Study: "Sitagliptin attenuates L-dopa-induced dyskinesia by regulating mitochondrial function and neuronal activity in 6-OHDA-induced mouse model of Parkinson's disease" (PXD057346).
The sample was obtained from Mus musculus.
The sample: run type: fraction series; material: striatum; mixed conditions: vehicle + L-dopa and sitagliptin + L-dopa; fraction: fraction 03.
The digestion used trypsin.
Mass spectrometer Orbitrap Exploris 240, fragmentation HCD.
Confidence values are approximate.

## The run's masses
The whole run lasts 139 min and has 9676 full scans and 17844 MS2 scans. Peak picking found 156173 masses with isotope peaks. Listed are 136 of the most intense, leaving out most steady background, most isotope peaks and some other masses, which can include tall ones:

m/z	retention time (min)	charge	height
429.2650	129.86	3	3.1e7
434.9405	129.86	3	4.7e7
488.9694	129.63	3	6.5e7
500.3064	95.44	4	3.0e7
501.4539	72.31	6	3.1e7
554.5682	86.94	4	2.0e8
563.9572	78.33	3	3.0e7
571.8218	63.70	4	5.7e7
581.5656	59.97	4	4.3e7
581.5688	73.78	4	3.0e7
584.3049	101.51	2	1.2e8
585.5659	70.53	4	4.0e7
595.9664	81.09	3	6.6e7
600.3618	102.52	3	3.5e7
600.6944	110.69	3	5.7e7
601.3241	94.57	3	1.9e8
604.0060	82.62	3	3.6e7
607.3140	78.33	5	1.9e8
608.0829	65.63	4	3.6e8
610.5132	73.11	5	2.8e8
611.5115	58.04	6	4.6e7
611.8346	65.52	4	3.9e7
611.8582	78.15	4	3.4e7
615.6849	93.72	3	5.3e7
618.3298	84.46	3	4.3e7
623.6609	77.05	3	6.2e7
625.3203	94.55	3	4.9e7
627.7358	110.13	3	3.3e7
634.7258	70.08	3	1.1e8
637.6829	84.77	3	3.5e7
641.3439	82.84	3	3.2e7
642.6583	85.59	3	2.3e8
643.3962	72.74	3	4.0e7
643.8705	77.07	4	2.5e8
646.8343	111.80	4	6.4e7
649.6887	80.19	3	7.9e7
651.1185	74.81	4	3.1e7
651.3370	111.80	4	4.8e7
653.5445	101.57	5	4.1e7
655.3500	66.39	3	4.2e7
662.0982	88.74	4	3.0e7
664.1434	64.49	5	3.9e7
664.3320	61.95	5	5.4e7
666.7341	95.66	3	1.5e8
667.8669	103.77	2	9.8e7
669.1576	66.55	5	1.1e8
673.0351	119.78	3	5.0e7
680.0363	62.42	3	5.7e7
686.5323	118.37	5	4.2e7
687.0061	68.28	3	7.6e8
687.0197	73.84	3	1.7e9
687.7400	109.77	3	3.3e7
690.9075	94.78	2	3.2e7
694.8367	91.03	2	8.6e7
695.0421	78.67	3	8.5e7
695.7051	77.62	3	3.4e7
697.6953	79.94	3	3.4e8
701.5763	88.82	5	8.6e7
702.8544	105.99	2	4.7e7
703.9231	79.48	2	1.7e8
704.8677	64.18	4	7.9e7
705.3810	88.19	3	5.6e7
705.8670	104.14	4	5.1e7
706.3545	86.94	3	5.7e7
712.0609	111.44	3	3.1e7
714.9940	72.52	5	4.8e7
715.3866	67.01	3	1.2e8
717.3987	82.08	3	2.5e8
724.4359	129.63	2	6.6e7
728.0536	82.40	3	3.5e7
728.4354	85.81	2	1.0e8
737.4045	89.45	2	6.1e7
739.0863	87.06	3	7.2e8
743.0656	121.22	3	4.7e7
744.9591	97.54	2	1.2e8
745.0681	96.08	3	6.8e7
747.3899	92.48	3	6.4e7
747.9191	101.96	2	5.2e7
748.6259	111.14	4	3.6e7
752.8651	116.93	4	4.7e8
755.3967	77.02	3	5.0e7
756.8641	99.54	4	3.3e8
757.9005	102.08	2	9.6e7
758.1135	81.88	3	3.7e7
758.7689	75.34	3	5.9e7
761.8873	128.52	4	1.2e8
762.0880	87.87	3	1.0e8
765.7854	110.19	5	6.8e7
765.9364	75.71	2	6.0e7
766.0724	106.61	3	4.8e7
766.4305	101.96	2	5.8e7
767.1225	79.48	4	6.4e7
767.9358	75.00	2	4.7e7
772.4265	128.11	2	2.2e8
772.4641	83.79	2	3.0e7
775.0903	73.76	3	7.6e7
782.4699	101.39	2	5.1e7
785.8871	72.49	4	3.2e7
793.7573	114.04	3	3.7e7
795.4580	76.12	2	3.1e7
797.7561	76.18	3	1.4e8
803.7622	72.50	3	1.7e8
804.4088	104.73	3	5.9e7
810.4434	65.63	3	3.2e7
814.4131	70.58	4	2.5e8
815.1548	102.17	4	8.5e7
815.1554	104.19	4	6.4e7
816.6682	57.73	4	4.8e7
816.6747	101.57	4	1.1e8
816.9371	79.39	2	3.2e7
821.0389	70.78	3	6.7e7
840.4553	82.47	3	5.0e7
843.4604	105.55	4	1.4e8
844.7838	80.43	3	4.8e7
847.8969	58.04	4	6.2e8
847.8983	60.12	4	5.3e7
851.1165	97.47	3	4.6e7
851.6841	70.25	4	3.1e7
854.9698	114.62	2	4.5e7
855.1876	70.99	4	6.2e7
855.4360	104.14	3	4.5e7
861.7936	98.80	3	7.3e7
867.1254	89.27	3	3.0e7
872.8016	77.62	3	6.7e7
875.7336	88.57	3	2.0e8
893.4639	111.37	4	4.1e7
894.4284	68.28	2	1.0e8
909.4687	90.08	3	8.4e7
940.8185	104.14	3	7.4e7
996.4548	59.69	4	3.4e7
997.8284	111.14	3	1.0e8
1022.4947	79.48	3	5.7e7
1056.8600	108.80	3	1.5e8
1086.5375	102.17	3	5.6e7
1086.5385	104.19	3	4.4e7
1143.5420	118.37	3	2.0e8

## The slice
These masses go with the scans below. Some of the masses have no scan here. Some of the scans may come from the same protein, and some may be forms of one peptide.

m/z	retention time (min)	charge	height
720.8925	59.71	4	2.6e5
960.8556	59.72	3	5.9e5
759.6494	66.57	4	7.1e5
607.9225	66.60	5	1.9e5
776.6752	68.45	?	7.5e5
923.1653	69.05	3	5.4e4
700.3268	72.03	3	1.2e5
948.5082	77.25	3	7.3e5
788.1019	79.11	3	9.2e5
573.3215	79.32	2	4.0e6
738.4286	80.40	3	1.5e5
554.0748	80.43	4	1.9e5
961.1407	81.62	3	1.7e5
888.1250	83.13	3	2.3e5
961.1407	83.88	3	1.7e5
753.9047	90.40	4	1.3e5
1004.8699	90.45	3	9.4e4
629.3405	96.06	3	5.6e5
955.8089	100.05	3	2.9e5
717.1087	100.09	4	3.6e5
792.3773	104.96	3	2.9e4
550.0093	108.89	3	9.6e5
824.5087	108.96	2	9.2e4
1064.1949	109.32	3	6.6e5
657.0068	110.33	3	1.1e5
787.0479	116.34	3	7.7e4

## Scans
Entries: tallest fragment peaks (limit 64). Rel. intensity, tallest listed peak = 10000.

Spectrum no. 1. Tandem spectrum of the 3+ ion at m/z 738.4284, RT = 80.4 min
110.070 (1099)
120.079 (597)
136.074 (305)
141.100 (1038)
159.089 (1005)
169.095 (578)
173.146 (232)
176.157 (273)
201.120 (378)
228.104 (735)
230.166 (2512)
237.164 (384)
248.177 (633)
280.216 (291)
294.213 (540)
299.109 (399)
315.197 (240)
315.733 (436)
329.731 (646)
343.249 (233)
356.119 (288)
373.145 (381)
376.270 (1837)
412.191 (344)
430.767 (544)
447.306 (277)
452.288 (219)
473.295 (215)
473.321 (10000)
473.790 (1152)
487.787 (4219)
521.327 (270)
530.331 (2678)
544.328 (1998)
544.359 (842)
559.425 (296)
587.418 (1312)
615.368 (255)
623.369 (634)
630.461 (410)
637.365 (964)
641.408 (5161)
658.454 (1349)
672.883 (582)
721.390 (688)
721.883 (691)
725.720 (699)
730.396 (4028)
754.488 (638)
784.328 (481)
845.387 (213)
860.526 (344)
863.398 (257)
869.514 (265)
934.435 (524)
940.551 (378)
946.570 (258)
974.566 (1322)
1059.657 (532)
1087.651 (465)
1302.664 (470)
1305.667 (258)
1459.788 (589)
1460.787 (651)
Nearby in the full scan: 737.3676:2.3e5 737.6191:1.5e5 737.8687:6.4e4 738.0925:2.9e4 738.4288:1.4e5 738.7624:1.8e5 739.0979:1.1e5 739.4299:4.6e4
Top candidate: (tmt)-K(tmt)AW(ox)NIWADIPAPK(tmt), 90%
From: Alpha-aminoadipic semialdehyde dehydrogenase (Aldh7a1, Q9DBF1)
Marked peaks: 376.270 [y1 +K(tmt)]; 473.321 [y2 +P]; 237.164 [y2++]; 544.359 [y3 +A]; 641.408 [y4 +P]; 754.488 [y5 +I]; 869.514 [y6 +D]; 940.551 [y7 +A]; 587.418 [b1 +(tmt)-K(tmt)]; 294.213 [b1++]; 658.454 [b2 +A]; 329.731 [b2++]; 860.526 [b3 +W(ox)]; 430.767 [b3++]; 974.566 [b4 +N]; 487.787 [b4++]; 1087.651 [b5 +I]; 544.328 [b5++]; 637.365 [b6++ +W]; 672.883 [b7++ +A]; 1459.788 [b8 +D]; 730.396 [b8++]; 721.390 [b8-H2O++]; 721.883 [b8-NH3++]; 559.425 [a1]; 630.461 [a2]; 946.570 [a4]; 1059.657 [a5]; 141.100 [PA-CO internal]; 169.095 [PA internal]; 373.145 [WAD internal]; 159.089 [imm(W)]; 230.166 [whole tag]; 1460.787 [b8 isotope]

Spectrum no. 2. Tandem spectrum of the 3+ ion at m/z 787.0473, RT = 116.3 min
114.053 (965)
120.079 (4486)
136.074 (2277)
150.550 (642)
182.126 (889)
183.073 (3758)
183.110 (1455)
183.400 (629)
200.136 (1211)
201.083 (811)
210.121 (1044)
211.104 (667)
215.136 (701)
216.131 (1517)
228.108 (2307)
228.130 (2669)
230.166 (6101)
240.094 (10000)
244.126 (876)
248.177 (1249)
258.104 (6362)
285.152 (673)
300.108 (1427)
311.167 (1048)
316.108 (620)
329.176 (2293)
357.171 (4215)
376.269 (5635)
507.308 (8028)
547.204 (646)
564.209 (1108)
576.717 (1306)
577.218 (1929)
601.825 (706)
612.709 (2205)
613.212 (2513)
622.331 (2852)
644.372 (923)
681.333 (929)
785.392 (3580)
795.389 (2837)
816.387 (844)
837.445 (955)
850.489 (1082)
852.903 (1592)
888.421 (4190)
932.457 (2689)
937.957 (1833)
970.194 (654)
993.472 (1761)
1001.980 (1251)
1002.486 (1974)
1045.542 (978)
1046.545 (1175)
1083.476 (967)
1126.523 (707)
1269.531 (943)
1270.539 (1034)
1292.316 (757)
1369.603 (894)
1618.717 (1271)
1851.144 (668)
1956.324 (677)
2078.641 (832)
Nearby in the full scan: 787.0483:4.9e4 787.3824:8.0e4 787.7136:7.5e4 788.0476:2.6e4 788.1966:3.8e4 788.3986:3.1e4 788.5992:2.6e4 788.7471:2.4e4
Top candidate: (ac)-ASGVQVADEVC(cam)RIFYDMK(tmt), 99%
From: Destrin (Dstn, Q9R0P5)
Marked peaks: 376.269 [y1 +K(tmt)]; 507.308 [y2 +M]; 622.331 [y3 +D]; 785.392 [y4 +Y]; 932.457 [y5 +F]; 1045.542 [y6 +I]; 681.333 [y8++ +C(cam)R]; 795.389 [y10++ +EV]; 852.903 [y11++ +D]; 888.421 [y12++ +A]; 937.957 [y13++ +V]; 1001.980 [y14++ +Q]; 114.053 [b1 +(ac)-A]; 201.083 [b2 +S]; 258.104 [b3 +G]; 357.171 [b4 +V]; 993.472 [y14-NH3++]; 183.073 [b2-H2O]; 240.094 [b3-H2O]; 329.176 [a4]; 200.136 [VQ-CO internal]; 228.130 [VQ internal]; 244.126 [SGV internal]; 285.152 [GVQ internal]; 316.108 [ADE internal]; 120.079 [imm(F)]; 136.074 [imm(Y)]; 230.166 [whole tag]; 1002.486 [y14++ isotope]; 1046.545 [y6 isotope]

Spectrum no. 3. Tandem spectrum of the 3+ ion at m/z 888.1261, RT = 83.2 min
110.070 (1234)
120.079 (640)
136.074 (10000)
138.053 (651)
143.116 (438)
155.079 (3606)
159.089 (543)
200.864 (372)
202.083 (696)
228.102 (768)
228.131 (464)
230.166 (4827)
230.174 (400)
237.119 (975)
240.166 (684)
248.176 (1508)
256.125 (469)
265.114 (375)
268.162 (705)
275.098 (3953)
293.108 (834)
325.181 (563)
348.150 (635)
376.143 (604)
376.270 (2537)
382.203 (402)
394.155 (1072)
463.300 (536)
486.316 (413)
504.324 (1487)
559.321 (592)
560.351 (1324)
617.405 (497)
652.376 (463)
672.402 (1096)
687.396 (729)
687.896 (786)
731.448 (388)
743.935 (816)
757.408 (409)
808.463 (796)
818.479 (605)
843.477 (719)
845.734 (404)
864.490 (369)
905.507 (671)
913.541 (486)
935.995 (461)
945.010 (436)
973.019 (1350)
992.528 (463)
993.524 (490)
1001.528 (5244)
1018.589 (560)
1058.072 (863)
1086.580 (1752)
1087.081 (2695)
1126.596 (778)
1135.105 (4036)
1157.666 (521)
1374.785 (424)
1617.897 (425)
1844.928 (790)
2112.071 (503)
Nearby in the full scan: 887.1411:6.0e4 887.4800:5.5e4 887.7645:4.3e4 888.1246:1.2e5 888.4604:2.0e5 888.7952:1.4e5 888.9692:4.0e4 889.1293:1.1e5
Top candidate: (ac)-SYTPGIGGDSAQLAQRISSNIQK(tmt), 99%
From: Syntaxin-7 (Stx7, O70439)
Marked peaks: 376.270 [y1 +K(tmt)]; 504.324 [y2 +Q]; 617.405 [y3 +I]; 731.448 [y4 +N]; 818.479 [y5 +S]; 905.507 [y6 +S]; 1018.589 [y7 +I]; 687.396 [y10++ +AQR]; 743.935 [y11++ +L]; 843.477 [y13++ +AQ]; 973.019 [y16++ +GDS]; 1001.528 [y17++ +G]; 1058.072 [y18++ +I]; 1086.580 [y19++ +G]; 1135.105 [y20++ +P]; 293.108 [b2 +(ac)-SY]; 394.155 [b3 +T]; 486.316 [y2-H2O]; 1157.666 [y8-NH3]; 935.995 [y15-NH3++]; 992.528 [y17-H2O++]; 1126.596 [y20-NH3++]; 275.098 [b2-H2O]; 376.143 [b3-H2O]; 265.114 [a2]; 155.079 [PG internal]; 228.131 [NI internal]; 256.125 [TPG internal]; 268.162 [PGI internal]; 325.181 [PGIG internal]; 382.203 [PGIGG internal]; 136.074 [imm(Y)]; 230.166 [whole tag]; 687.896 [y10++ isotope]; 1087.081 [y19++ isotope]

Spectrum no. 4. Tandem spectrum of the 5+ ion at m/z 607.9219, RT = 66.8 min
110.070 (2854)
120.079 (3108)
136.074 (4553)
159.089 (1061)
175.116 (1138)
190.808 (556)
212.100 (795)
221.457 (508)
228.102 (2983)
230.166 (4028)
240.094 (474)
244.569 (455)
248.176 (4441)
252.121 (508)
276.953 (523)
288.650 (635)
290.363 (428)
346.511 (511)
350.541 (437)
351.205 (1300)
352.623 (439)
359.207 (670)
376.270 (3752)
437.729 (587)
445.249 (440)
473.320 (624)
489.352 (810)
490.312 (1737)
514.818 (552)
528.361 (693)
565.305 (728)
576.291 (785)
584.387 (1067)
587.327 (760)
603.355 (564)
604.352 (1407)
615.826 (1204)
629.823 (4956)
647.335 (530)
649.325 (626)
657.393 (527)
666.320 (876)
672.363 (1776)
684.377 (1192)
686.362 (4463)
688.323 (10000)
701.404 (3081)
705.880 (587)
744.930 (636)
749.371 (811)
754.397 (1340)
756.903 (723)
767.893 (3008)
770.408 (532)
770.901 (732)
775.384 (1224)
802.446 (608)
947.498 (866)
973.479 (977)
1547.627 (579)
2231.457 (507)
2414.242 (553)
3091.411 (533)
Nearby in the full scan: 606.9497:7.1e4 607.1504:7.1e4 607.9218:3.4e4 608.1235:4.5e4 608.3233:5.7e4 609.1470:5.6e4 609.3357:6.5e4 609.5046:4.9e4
Top candidate: (tmt)-EVDDPRK(tmt)PNC(cam)FELYIPNNK(tmt), 90%
From: Cytohesin-2 (Cyth2, P63034)
Marked peaks: 376.270 [y1 +K(tmt)]; 490.312 [y2 +N]; 604.352 [y3 +N]; 701.404 [y4 +P]; 351.205 [y4++]; 359.207 [b1 +(tmt)-E]; 688.323 [b4 +VDD]; 973.479 [b12++]; 649.325 [b12+++]; 587.327 [y3-NH3]; 684.377 [y4-NH3]; 120.079 [imm(F)]; 136.074 [imm(Y)]; 230.166 [whole tag]

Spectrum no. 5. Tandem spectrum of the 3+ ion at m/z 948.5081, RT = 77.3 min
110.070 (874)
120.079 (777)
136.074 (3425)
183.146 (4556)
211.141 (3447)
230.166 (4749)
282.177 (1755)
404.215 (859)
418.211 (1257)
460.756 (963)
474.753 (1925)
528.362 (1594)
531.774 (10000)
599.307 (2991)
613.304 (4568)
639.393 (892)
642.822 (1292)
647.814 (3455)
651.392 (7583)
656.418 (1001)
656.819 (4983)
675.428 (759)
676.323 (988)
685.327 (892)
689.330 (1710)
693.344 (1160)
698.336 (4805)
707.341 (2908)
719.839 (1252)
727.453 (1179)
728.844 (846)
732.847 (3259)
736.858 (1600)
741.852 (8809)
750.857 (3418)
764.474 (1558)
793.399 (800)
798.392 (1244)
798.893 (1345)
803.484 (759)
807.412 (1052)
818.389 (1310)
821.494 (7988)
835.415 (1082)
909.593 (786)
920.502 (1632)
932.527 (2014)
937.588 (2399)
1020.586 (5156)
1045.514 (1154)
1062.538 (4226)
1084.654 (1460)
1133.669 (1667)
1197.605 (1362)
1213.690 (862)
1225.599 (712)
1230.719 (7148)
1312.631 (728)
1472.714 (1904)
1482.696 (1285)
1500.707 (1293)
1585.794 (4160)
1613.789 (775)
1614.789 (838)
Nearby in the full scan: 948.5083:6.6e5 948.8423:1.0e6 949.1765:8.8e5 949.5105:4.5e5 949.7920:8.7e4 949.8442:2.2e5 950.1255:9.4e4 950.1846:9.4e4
Top candidate: (tmt)-RSTC(cam)TINYSTSLPLAQGIK(tmt)FQ, 99%
From: Alpha-aminoadipic semialdehyde dehydrogenase (Aldh7a1, Q9DBF1)
Marked peaks: 651.392 [y3 +K(tmt)FQ]; 764.474 [y4 +I]; 821.494 [y5 +G]; 1020.586 [y7 +AQ]; 1133.669 [y8 +L]; 1230.719 [y9 +P]; 835.415 [b5]; 418.211 [b5++]; 474.753 [b6++ +I]; 1062.538 [b7 +N]; 531.774 [b7++]; 1225.599 [b8 +Y]; 613.304 [b8++]; 1312.631 [b9 +S]; 656.819 [b9++]; 707.341 [b10++ +T]; 1500.707 [b11 +S]; 750.857 [b11++]; 1613.789 [b12 +L]; 932.527 [y6-NH3]; 1213.690 [y9-NH3]; 818.389 [b5-NH3]; 1045.514 [b7-NH3]; 647.814 [b9-H2O++]; 698.336 [b10-H2O++]; 1482.696 [b11-H2O]; 741.852 [b11-H2O++]; 798.392 [b12-H2O++]; 1197.605 [a8]; 1472.714 [a11]; 1585.794 [a12]; 183.146 [LP-CO internal]; 211.141 [LP internal]; 282.177 [PLA internal]; 528.362 [GIK(tmt) internal]; 656.418 [QGIK(tmt) internal]; 675.428 [GIK(tmt)F internal]; 120.079 [imm(F)]; 136.074 [imm(Y)]; 230.166 [whole tag]; 798.893 [b12-H2O++ isotope]; 1614.789 [b12 isotope]

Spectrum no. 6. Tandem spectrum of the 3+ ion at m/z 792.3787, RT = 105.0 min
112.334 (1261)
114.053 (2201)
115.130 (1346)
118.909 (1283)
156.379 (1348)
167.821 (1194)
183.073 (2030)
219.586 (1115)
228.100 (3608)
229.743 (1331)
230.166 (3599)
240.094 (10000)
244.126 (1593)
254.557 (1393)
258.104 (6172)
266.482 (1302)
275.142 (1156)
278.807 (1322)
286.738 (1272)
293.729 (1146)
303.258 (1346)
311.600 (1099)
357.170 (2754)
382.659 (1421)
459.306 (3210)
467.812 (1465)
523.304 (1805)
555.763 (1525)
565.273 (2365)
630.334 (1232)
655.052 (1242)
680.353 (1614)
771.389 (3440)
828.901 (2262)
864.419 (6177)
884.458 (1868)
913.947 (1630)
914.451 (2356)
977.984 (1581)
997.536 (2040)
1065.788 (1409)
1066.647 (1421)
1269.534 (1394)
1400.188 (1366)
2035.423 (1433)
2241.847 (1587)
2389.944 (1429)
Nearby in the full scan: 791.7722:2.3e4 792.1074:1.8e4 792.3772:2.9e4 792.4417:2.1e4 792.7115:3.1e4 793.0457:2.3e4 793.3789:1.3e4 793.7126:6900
Against scan 2, this peptide measures about 15.99 Da heavier. Recurring here: that scan's b1, b3 and b4. Shifted by that mass: that scan's y2 to 523.304.
Top candidate: (ac)-ASGVQVADEVC(cam)RIFYDM(ox)K(tmt), 60%; something else, 40%
From: Destrin (Dstn, Q9R0P5), if the peptide is right
Marked peaks: 523.304 [y2 +M(ox)K(tmt)]; 114.053 [b1 +(ac)-A]; 258.104 [b3 +SG]; 357.170 [b4 +V]; 680.353 [y8-H2O++]; 183.073 [b2-H2O]; 240.094 [b3-H2O]

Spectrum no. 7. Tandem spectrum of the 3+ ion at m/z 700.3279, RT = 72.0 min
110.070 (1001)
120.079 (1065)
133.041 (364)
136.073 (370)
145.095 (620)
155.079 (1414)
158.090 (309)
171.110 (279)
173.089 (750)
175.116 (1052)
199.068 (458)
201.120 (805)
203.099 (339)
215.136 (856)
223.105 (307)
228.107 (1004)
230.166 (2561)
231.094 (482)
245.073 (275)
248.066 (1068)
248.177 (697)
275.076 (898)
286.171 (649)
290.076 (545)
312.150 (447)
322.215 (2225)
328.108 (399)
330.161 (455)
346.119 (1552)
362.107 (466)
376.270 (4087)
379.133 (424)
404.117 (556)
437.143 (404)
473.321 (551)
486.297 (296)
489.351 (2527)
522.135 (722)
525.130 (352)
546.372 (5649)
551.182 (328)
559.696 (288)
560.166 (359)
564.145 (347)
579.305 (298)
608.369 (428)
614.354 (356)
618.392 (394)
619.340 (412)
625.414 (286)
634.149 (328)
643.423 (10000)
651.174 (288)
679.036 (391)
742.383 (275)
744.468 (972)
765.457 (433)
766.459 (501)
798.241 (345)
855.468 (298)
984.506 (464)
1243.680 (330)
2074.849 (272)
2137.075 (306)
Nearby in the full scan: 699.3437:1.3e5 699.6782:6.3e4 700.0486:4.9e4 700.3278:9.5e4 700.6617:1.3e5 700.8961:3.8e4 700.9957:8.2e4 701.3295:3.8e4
Top candidate: SC(cam)NC(cam)EFVTEDLTPGLK(tmt), 99%
From: Potassium voltage-gated channel subfamily KQT member 2 (Kcnq2, Q9Z351)
Marked peaks: 376.270 [y1 +K(tmt)]; 489.351 [y2 +L]; 546.372 [y3 +G]; 643.423 [y4 +P]; 322.215 [y4++]; 744.468 [y5 +T]; 248.066 [b2 +SC(cam)]; 362.107 [b3 +N]; 522.135 [b4 +C(cam)]; 651.174 [b5 +E]; 798.241 [b6 +F]; 625.414 [y4-H2O]; 634.149 [b5-NH3]; 155.079 [PG internal]; 171.110 [GL internal]; 201.120 [VT internal]; 203.099 [TE-CO internal]; 215.136 [LT internal]; 231.094 [TE internal]; 245.073 [ED internal]; 275.076 [C(cam)N internal]; 290.076 [C(cam)E internal]; 312.150 [VTE-H2O internal]; 328.108 [TED-H2O internal]; 330.161 [VTE internal]; 346.119 [TED internal]; 404.117 [NC(cam)E internal]; 437.143 [C(cam)EF internal]; 551.182 [NC(cam)EF internal]; 564.145 [C(cam)NC(cam)E internal]; 120.079 [imm(F)]; 133.041 [imm(C(cam))]; 230.166 [whole tag]

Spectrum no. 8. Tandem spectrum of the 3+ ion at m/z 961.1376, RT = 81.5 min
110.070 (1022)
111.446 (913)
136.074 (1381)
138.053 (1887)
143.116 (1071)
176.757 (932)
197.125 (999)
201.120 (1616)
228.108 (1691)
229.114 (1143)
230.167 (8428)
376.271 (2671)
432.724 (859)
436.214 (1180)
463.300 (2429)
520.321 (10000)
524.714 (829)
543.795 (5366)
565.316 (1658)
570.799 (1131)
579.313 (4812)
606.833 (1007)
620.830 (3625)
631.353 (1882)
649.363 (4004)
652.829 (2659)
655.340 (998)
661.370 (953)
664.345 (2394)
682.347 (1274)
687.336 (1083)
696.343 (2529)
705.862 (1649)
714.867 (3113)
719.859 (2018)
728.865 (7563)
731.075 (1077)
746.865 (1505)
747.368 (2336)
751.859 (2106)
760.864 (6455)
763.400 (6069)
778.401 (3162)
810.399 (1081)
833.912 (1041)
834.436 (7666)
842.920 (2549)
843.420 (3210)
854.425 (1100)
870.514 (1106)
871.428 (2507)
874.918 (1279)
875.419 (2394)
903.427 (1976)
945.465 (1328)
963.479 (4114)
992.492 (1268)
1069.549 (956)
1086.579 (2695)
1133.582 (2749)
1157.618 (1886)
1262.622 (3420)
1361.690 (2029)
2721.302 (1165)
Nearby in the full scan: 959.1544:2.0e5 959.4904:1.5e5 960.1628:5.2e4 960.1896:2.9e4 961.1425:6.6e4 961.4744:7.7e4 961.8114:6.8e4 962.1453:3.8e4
Top candidate: (tmt)-LREELSEAM(ox)SEVEGLEANEGSK(tmt), 99%
From: Cytohesin-2 (Cyth2, P63034)
Marked peaks: 376.271 [y1 +K(tmt)]; 463.300 [y2 +S]; 520.321 [y3 +G]; 649.363 [y4 +E]; 763.400 [y5 +N]; 834.436 [y6 +A]; 963.479 [y7 +E]; 1133.582 [y9 +GL]; 1262.622 [y10 +E]; 1361.690 [y11 +V]; 870.514 [b5]; 1086.579 [b7 +SE]; 543.795 [b7++]; 1157.618 [b8 +A]; 579.313 [b8++]; 652.829 [b9++ +M(ox)]; 696.343 [b10++ +S]; 760.864 [b11++ +E]; 810.399 [b12++ +V]; 874.918 [b13++ +E]; 903.427 [b14++ +G]; 631.353 [y4-H2O]; 945.465 [y7-H2O]; 1069.549 [b7-NH3]; 570.799 [b8-NH3++]; 687.336 [b10-H2O++]; 751.859 [b11-H2O++]; 201.120 [LS internal]; 229.114 [EV internal]; 230.167 [whole tag]; 875.419 [b13++ isotope]

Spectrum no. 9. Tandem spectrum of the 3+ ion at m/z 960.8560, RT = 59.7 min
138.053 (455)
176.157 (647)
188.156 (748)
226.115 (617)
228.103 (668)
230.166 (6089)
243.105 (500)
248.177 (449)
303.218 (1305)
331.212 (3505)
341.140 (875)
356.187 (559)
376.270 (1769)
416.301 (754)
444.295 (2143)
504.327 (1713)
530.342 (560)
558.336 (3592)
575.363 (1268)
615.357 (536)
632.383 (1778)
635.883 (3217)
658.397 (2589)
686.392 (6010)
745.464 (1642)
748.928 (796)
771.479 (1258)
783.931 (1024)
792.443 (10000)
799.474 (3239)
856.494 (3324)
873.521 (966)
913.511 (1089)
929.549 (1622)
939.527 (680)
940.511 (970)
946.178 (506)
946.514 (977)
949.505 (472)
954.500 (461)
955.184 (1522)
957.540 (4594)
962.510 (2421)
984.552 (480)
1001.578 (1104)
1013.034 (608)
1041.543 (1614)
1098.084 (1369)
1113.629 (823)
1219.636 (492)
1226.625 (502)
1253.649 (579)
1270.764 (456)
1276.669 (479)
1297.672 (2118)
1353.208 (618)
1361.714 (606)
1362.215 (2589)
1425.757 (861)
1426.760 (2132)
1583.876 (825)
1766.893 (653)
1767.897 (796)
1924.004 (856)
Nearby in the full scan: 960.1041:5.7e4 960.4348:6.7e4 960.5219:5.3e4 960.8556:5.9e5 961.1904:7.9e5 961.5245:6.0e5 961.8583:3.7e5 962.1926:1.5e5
Top candidate: (tmt)-TLNQLGTPQDSPELRQQLQQK(tmt), 99%
From: a variant or close relative of Syntaxin-7 (Stx7, O70439)
Marked peaks: 376.270 [y1 +K(tmt)]; 504.327 [y2 +Q]; 632.383 [y3 +Q]; 745.464 [y4 +L]; 873.521 [y5 +Q]; 1001.578 [y6 +Q]; 1270.764 [y8 +LR]; 635.883 [y8++]; 748.928 [y10++ +PE]; 1583.876 [y11 +S]; 792.443 [y11++]; 1924.004 [y14 +PQD]; 962.510 [y14++]; 1013.034 [y15++ +T]; 1041.543 [y16++ +G]; 1098.084 [y17++ +L]; 331.212 [b1 +(tmt)-T]; 444.295 [b2 +L]; 558.336 [b3 +N]; 686.392 [b4 +Q]; 799.474 [b5 +L]; 856.494 [b6 +G]; 957.540 [b7 +T]; 1297.672 [b10 +PQD]; 615.357 [y3-NH3]; 984.552 [y6-NH3]; 783.931 [y11-NH3++]; 939.527 [b7-H2O]; 940.511 [b7-NH3]; 303.218 [a1]; 416.301 [a2]; 530.342 [a3]; 658.397 [a4]; 771.479 [a5]; 929.549 [a7]; 955.184 [precursor-NH3+++]; 226.115 [PQ internal]; 243.105 [NQ internal]; 341.140 [PQD internal]; 356.187 [LNQ internal]; 230.166 [whole tag]

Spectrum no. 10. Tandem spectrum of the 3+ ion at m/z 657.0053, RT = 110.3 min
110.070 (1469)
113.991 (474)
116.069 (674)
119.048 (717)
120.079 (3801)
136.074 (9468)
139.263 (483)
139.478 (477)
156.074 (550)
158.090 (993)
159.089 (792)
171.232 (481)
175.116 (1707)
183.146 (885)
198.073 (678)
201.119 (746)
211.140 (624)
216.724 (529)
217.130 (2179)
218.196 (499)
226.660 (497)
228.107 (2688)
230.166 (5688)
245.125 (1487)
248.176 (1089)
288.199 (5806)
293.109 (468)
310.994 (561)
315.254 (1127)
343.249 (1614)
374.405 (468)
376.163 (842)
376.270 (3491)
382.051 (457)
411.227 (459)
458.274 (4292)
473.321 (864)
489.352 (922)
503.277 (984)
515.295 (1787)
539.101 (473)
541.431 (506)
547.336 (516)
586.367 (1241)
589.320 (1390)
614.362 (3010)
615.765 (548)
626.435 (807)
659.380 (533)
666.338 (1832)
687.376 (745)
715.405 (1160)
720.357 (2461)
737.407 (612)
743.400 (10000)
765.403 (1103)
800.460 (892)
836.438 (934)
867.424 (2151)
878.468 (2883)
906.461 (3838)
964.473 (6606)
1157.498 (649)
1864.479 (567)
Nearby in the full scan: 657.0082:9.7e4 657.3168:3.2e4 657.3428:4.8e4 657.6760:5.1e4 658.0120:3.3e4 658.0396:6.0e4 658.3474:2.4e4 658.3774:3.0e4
Top candidate: (tmt)-IN(deam)GVEYVPFMSVDLR, 99%
From: Calpain-7 (Capn7, Q9R1S8)
Marked peaks: 175.116 [y1 +R]; 288.199 [y2 +L]; 589.320 [y5 +SVD]; 720.357 [y6 +M]; 867.424 [y7 +F]; 964.473 [y8 +P]; 343.249 [b1 +(tmt)-I]; 458.274 [b2 +N(deam)]; 515.295 [b3 +G]; 614.362 [b4 +V]; 743.400 [b5 +E]; 906.461 [b6 +Y]; 158.090 [y1-NH3]; 315.254 [a1]; 586.367 [a4]; 715.405 [a5]; 878.468 [a6]; 217.130 [PF-CO internal]; 245.125 [PF internal]; 293.109 [EY internal]; 376.163 [PFM internal]; 120.079 [imm(F)]; 136.074 [imm(Y)]; 230.166 [whole tag]

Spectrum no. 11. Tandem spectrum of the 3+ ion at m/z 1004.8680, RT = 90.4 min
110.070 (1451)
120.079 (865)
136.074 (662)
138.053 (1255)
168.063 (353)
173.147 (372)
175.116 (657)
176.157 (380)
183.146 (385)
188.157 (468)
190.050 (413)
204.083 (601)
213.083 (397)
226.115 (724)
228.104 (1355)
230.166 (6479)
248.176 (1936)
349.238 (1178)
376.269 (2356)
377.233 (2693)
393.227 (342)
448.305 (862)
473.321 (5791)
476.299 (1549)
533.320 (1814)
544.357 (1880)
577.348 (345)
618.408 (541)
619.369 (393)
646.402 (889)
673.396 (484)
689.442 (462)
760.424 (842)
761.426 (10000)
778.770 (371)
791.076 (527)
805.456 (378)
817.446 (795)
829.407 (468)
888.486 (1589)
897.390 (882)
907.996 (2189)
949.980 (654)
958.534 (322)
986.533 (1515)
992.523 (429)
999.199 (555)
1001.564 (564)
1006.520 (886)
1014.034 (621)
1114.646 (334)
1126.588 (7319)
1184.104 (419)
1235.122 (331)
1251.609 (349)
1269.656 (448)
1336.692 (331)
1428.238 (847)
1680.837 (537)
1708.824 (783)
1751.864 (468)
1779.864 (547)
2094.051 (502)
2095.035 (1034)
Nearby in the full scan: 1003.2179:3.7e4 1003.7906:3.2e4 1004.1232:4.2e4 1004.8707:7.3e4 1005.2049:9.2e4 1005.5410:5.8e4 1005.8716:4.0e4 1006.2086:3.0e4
Top candidate: (tmt)-FVGLDPGAPDSTRDGALLIAGSEAPK(tmt), 99%
From: Potassium voltage-gated channel subfamily KQT member 2 (Kcnq2, Q9Z351)
Marked peaks: 376.269 [y1 +K(tmt)]; 473.321 [y2 +P]; 544.357 [y3 +A]; 673.396 [y4 +E]; 760.424 [y5 +S]; 817.446 [y6 +G]; 888.486 [y7 +A]; 1001.564 [y8 +I]; 1114.646 [y9 +L]; 907.996 [y16++]; 1014.034 [y18++ +PD]; 1126.588 [y21++ +PGA]; 1184.104 [y22++ +D]; 377.233 [b1 +(tmt)-F]; 476.299 [b2 +V]; 533.320 [b3 +G]; 646.402 [b4 +L]; 761.426 [b5 +D]; 986.533 [b8 +PGA]; 829.407 [b14++]; 949.980 [b17++ +GAL]; 1006.520 [b18++ +L]; 1235.122 [b23++]; 349.238 [a1]; 448.305 [a2]; 618.408 [a4]; 958.534 [a8]; 999.199 [precursor-NH3+++]; 213.083 [DP internal]; 226.115 [PGA internal]; 120.079 [imm(F)]; 230.166 [whole tag]

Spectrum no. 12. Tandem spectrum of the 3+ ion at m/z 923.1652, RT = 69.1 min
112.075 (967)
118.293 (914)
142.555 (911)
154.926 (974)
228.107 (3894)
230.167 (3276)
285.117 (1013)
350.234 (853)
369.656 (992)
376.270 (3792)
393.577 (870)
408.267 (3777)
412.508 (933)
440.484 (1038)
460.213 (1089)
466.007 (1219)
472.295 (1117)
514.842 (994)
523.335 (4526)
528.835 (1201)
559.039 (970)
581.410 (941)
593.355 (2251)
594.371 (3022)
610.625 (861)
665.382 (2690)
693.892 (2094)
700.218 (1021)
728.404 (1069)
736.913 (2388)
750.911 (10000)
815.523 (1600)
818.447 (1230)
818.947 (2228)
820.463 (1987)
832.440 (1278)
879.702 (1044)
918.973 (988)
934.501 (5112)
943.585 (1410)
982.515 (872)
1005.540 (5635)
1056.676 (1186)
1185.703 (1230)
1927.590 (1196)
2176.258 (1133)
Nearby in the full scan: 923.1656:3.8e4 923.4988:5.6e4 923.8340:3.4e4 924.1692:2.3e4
Top candidate: (tmt)-K(tmt)LDQIESGGNYVAGGPEAFK(tmt), 99%
From: Doublecortin domain-containing protein 2 (Dcdc2, Q5DU00)
Marked peaks: 376.270 [y1 +K(tmt)]; 523.335 [y2 +F]; 594.371 [y3 +A]; 820.463 [y5 +PE]; 934.501 [y7 +GG]; 1005.540 [y8 +A]; 815.523 [b3 +(tmt)-K(tmt)LD]; 408.267 [b3++]; 943.585 [b4 +Q]; 472.295 [b4++]; 528.835 [b5++ +I]; 1185.703 [b6 +E]; 593.355 [b6++]; 665.382 [b8++ +SG]; 693.892 [b9++ +G]; 750.911 [b10++ +N]; 832.440 [b11++ +Y]; 230.167 [whole tag]

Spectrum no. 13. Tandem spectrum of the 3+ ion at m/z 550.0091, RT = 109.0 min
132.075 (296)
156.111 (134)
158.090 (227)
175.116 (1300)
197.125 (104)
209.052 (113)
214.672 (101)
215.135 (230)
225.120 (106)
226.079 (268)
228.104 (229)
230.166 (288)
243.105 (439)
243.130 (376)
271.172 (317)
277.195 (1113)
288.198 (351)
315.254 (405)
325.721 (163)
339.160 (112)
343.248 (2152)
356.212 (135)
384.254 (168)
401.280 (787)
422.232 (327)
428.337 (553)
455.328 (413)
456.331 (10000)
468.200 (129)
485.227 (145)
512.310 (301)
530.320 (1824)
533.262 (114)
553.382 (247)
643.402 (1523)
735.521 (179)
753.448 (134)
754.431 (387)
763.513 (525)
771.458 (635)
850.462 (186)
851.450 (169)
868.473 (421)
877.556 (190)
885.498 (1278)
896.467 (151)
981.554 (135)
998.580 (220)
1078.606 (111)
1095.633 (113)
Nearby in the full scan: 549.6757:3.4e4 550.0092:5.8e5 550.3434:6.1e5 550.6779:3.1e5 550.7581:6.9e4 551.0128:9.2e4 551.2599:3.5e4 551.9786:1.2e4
Top candidate: (tmt)-LIPPLNQLELLR, 99%
From: Potassium voltage-gated channel subfamily KQT member 2 (Kcnq2, Q9Z351)
Marked peaks: 175.116 [y1 +R]; 288.198 [y2 +L]; 401.280 [y3 +L]; 530.320 [y4 +E]; 643.402 [y5 +L]; 771.458 [y6 +Q]; 885.498 [y7 +N]; 998.580 [y8 +L]; 1095.633 [y9 +P]; 343.248 [b1 +(tmt)-L]; 456.331 [b2 +I]; 553.382 [b3 +P]; 763.513 [b5 +PL]; 877.556 [b6 +N]; 158.090 [y1-NH3]; 271.172 [y2-NH3]; 384.254 [y3-NH3]; 512.310 [y4-H2O]; 753.448 [y6-H2O]; 754.431 [y6-NH3]; 868.473 [y7-NH3]; 981.554 [y8-NH3]; 1078.606 [y9-NH3]; 315.254 [a1]; 428.337 [a2]; 735.521 [a5]; 215.135 [LE-CO internal]; 225.120 [LE-H2O internal]; 243.105 [NQ internal]; 243.130 [LE internal]; 356.212 [LEL internal]; 422.232 [PPLN internal]; 485.227 [NQLE internal]; 230.166 [whole tag]

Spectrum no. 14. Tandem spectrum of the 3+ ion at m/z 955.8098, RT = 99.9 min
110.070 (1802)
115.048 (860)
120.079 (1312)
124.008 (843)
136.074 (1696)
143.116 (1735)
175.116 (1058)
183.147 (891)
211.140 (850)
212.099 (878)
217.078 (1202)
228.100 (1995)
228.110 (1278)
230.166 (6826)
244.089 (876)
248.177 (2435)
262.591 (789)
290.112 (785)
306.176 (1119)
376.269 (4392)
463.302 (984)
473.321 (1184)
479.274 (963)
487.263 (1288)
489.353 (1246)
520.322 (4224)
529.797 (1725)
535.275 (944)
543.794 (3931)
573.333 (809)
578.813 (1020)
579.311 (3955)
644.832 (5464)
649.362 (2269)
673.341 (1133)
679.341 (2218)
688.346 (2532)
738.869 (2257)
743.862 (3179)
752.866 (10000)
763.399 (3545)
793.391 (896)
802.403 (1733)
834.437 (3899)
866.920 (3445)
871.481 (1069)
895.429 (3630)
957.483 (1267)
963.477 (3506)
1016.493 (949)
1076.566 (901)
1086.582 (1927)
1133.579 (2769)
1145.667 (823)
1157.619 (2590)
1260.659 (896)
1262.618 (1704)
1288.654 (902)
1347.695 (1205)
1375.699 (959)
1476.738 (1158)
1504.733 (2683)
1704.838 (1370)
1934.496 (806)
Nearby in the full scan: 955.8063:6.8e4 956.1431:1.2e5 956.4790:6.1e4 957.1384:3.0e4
Against scan 8, the neutral mass is about 15.98 Da lighter. The peaks in common include scan 8's y2, y3, y4, y5, y6, y7, y9 and y10. Moved by the same mass, divided by the ion's charge: that scan's b9++ to 644.832, b10++ to 688.346, b11++ to 752.866, b12++ to 802.403, b13++ to 866.920.
Top candidate: (tmt)-LREELSEAMSEVEGLEANEGSK(tmt), 99%
From: Cytohesin-2 (Cyth2, P63034)
Marked peaks: 376.269 [y1 +K(tmt)]; 463.302 [y2 +S]; 520.322 [y3 +G]; 649.362 [y4 +E]; 763.399 [y5 +N]; 834.437 [y6 +A]; 963.477 [y7 +E]; 1076.566 [y8 +L]; 1133.579 [y9 +G]; 1262.618 [y10 +E]; 479.274 [b6++]; 1086.582 [b7 +E]; 543.794 [b7++]; 1157.619 [b8 +A]; 579.311 [b8++]; 1288.654 [b9 +M]; 644.832 [b9++]; 1375.699 [b10 +S]; 688.346 [b10++]; 1504.733 [b11 +E]; 752.866 [b11++]; 802.403 [b12++ +V]; 866.920 [b13++ +E]; 895.429 [b14++ +G]; 1016.493 [b16++ +LE]; 535.275 [b7-NH3++]; 679.341 [b10-H2O++]; 743.862 [b11-H2O++]; 793.391 [b12-H2O++]; 1260.659 [a9]; 1347.695 [a10]; 1476.738 [a11]; 217.078 [SE internal]; 244.089 [NE internal]; 290.112 [AMS internal]; 230.166 [whole tag]

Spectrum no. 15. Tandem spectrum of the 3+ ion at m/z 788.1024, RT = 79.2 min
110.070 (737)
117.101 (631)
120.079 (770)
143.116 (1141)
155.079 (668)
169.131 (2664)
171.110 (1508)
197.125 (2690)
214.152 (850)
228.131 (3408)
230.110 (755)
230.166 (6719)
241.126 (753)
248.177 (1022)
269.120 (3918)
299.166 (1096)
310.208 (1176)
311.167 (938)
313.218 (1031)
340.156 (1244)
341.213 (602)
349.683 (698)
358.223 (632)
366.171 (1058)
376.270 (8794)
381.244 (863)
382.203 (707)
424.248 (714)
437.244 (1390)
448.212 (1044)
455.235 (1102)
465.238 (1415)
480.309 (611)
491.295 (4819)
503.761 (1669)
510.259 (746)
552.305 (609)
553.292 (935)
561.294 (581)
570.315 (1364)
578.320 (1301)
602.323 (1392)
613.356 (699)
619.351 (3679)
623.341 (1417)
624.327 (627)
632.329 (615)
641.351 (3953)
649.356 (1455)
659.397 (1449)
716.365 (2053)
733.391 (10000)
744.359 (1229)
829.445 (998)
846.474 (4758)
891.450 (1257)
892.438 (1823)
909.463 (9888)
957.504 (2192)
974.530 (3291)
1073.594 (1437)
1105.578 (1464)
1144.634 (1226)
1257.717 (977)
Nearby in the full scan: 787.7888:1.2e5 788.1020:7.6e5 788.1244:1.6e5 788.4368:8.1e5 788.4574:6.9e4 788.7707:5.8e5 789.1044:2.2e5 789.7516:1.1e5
Top candidate: LGGLTQAPGNPVLAVQINQDK(tmt), 99%
From: Splicing factor U2AF 65 kDa subunit (U2af2, P26369)
Marked peaks: 376.270 [y1 +K(tmt)]; 491.295 [y2 +D]; 619.351 [y3 +Q]; 733.391 [y4 +N]; 846.474 [y5 +I]; 974.530 [y6 +Q]; 1073.594 [y7 +V]; 1144.634 [y8 +A]; 1257.717 [y9 +L]; 171.110 [b2 +LG]; 228.131 [b3 +G]; 341.213 [b4 +L]; 570.315 [b6 +TQ]; 641.351 [b7 +A]; 909.463 [b10 +PGN]; 1105.578 [b12 +PV]; 602.323 [y3-NH3]; 716.365 [y4-NH3]; 829.445 [y5-NH3]; 957.504 [y6-NH3]; 424.248 [b5-H2O]; 552.305 [b6-H2O]; 553.292 [b6-NH3]; 623.341 [b7-H2O]; 624.327 [b7-NH3]; 891.450 [b10-H2O]; 892.438 [b10-NH3]; 143.116 [a2]; 313.218 [a4]; 613.356 [a7]; 155.079 [PG internal]; 169.131 [PV-CO internal]; 197.125 [PV internal]; 230.110 [TQ internal]; 269.120 [PGN internal]; 299.166 [AVQ internal]; 310.208 [PVL internal]; 311.167 [NPV internal]; 340.156 [APGN internal]; 366.171 [PGNP internal]; 381.244 [PVLA internal]; 465.238 [PGNPV internal]; 480.309 [PVLAV internal]; 578.320 [PGNPVL internal]; 230.166 [whole tag]

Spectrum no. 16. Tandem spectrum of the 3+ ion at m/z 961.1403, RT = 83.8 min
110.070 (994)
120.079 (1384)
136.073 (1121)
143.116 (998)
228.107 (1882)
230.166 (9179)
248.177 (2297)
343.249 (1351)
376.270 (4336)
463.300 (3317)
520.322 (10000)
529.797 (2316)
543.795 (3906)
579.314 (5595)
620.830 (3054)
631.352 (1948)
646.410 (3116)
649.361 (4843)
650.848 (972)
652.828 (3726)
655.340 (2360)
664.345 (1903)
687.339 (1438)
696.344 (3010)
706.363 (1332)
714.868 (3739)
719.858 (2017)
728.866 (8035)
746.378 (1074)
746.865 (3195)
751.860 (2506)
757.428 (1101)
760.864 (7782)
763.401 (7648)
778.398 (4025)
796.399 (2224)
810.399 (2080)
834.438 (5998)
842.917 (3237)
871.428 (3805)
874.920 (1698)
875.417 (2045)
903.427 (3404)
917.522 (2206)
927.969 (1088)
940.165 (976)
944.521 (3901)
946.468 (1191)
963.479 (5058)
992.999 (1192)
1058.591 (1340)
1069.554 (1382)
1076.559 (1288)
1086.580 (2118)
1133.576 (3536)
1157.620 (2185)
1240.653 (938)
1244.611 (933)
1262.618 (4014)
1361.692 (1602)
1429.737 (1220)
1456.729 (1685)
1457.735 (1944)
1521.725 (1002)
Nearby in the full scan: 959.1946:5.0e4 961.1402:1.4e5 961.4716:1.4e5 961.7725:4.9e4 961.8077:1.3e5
The same precursor as scan 8, but 2 min later. Recurring here: that scan's y3, y4, y5, y6, y7, y9, y10 and y11.
Top candidate: (tmt)-LREELSEAM(ox)SEVEGLEANEGSK(tmt), 99%
From: Cytohesin-2 (Cyth2, P63034)
Marked peaks: 376.270 [y1 +K(tmt)]; 463.300 [y2 +S]; 520.322 [y3 +G]; 649.361 [y4 +E]; 763.401 [y5 +N]; 834.438 [y6 +A]; 963.479 [y7 +E]; 1076.559 [y8 +L]; 1133.576 [y9 +G]; 1262.618 [y10 +E]; 1361.692 [y11 +V]; 343.249 [b1 +(tmt)-L]; 757.428 [b4 +REE]; 1086.580 [b7 +LSE]; 543.795 [b7++]; 1157.620 [b8 +A]; 579.314 [b8++]; 652.828 [b9++ +M(ox)]; 696.344 [b10++ +S]; 760.864 [b11++ +E]; 810.399 [b12++ +V]; 874.920 [b13++ +E]; 903.427 [b14++ +G]; 631.352 [y4-H2O]; 746.378 [y5-NH3]; 1244.611 [y10-H2O]; 1069.554 [b7-NH3]; 1240.653 [b9-CH4SO]; 687.339 [b10-H2O++]; 1456.729 [b11-CH4SO]; 751.860 [b11-H2O++]; 1058.591 [a7]; 230.166 [whole tag]; 875.417 [b13++ isotope]; 1457.735 [b11-CH4SO isotope]

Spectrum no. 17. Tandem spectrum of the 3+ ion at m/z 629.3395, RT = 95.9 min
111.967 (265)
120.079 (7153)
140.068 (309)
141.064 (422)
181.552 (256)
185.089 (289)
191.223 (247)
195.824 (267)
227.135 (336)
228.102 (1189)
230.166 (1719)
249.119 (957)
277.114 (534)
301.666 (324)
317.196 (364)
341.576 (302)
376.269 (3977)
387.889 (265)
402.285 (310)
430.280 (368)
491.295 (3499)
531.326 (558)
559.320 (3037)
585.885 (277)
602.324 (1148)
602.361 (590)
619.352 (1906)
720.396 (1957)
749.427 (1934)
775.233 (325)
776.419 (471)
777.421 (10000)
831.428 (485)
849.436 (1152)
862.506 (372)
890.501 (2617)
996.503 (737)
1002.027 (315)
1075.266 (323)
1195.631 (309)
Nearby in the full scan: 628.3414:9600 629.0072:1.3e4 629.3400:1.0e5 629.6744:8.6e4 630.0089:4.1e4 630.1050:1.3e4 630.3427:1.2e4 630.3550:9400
Top candidate: (tmt)-SLEAFIFETQDK(tmt), 99%
From: Hypoxia up-regulated protein 1 (Hyou1, Q9JKR6)
Marked peaks: 376.269 [y1 +K(tmt)]; 491.295 [y2 +D]; 619.352 [y3 +Q]; 720.396 [y4 +T]; 849.436 [y5 +E]; 996.503 [y6 +F]; 317.196 [b1 +(tmt)-S]; 430.280 [b2 +L]; 559.320 [b3 +E]; 777.421 [b5 +AF]; 890.501 [b6 +I]; 602.324 [y3-NH3]; 301.666 [y3-NH3++]; 831.428 [y5-H2O]; 402.285 [a2]; 531.326 [a3]; 749.427 [a5]; 862.506 [a6]; 249.119 [FE-CO internal]; 277.114 [FE internal]; 120.079 [imm(F)]; 230.166 [whole tag]

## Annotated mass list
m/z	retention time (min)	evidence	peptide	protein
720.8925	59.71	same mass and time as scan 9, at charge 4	(tmt)-TLNQLGTPQDSPELRQQLQQK(tmt)	a variant or close relative of Stx7
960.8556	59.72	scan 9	(tmt)-TLNQLGTPQDSPELRQQLQQK(tmt)	a variant or close relative of Stx7
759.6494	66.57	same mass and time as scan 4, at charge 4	(tmt)-EVDDPRK(tmt)PNC(cam)FELYIPNNK(tmt)	Cyth2
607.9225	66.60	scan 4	(tmt)-EVDDPRK(tmt)PNC(cam)FELYIPNNK(tmt)	Cyth2
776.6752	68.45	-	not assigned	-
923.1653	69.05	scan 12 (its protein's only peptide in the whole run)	(tmt)-K(tmt)LDQIESGGNYVAGGPEAFK(tmt)	Dcdc2 (rests on one peptide)
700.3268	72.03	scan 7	SC(cam)NC(cam)EFVTEDLTPGLK(tmt)	Kcnq2
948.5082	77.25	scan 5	(tmt)-RSTC(cam)TINYSTSLPLAQGIK(tmt)FQ	Aldh7a1
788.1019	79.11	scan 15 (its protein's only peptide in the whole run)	LGGLTQAPGNPVLAVQINQDK(tmt)	U2af2 (rests on one peptide)
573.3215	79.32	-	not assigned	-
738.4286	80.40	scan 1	(tmt)-K(tmt)AW(ox)NIWADIPAPK(tmt)	Aldh7a1
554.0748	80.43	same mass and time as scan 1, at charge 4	(tmt)-K(tmt)AW(ox)NIWADIPAPK(tmt)	Aldh7a1
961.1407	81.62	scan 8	(tmt)-LREELSEAM(ox)SEVEGLEANEGSK(tmt)	Cyth2
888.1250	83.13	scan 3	(ac)-SYTPGIGGDSAQLAQRISSNIQK(tmt)	Stx7
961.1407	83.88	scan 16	(tmt)-LREELSEAM(ox)SEVEGLEANEGSK(tmt)	Cyth2
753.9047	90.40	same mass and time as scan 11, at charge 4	(tmt)-FVGLDPGAPDSTRDGALLIAGSEAPK(tmt)	Kcnq2
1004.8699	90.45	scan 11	(tmt)-FVGLDPGAPDSTRDGALLIAGSEAPK(tmt)	Kcnq2
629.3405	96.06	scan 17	(tmt)-SLEAFIFETQDK(tmt)	Hyou1
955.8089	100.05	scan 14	(tmt)-LREELSEAMSEVEGLEANEGSK(tmt)	Cyth2
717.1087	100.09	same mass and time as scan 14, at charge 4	(tmt)-LREELSEAMSEVEGLEANEGSK(tmt)	Cyth2
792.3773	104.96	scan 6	(ac)-ASGVQVADEVC(cam)RIFYDM(ox)K(tmt) (uncertain)	Dstn, if the peptide is right
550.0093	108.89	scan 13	(tmt)-LIPPLNQLELLR	Kcnq2
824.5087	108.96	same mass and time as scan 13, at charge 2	(tmt)-LIPPLNQLELLR	Kcnq2
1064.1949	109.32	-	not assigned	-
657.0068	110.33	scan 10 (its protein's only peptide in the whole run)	(tmt)-IN(deam)GVEYVPFMSVDLR	Capn7 (rests on one peptide)
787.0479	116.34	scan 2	(ac)-ASGVQVADEVC(cam)RIFYDMK(tmt)	Dstn

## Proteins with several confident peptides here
- Scans 1 and 5: 2 peptides of Alpha-aminoadipic semialdehyde dehydrogenase (Aldh7a1, Q9DBF1). These scans cover residues 97-109 and 519-539 of its 539 residues.
- Scans 3 and 9: 2 peptides of Syntaxin-7 (Stx7, O70439) or of its close relatives.
- Scans 4, 8, 14 and 16: 2 peptides of Cytohesin-2 (Cyth2, P63034). These scans cover residues 36-57 and 313-331 of its 400 residues.
- Scans 7, 11 and 13: 3 peptides of Potassium voltage-gated channel subfamily KQT member 2 (Kcnq2, Q9Z351). These scans cover residues 24-49, 374-385 and 495-510 of its 759 residues.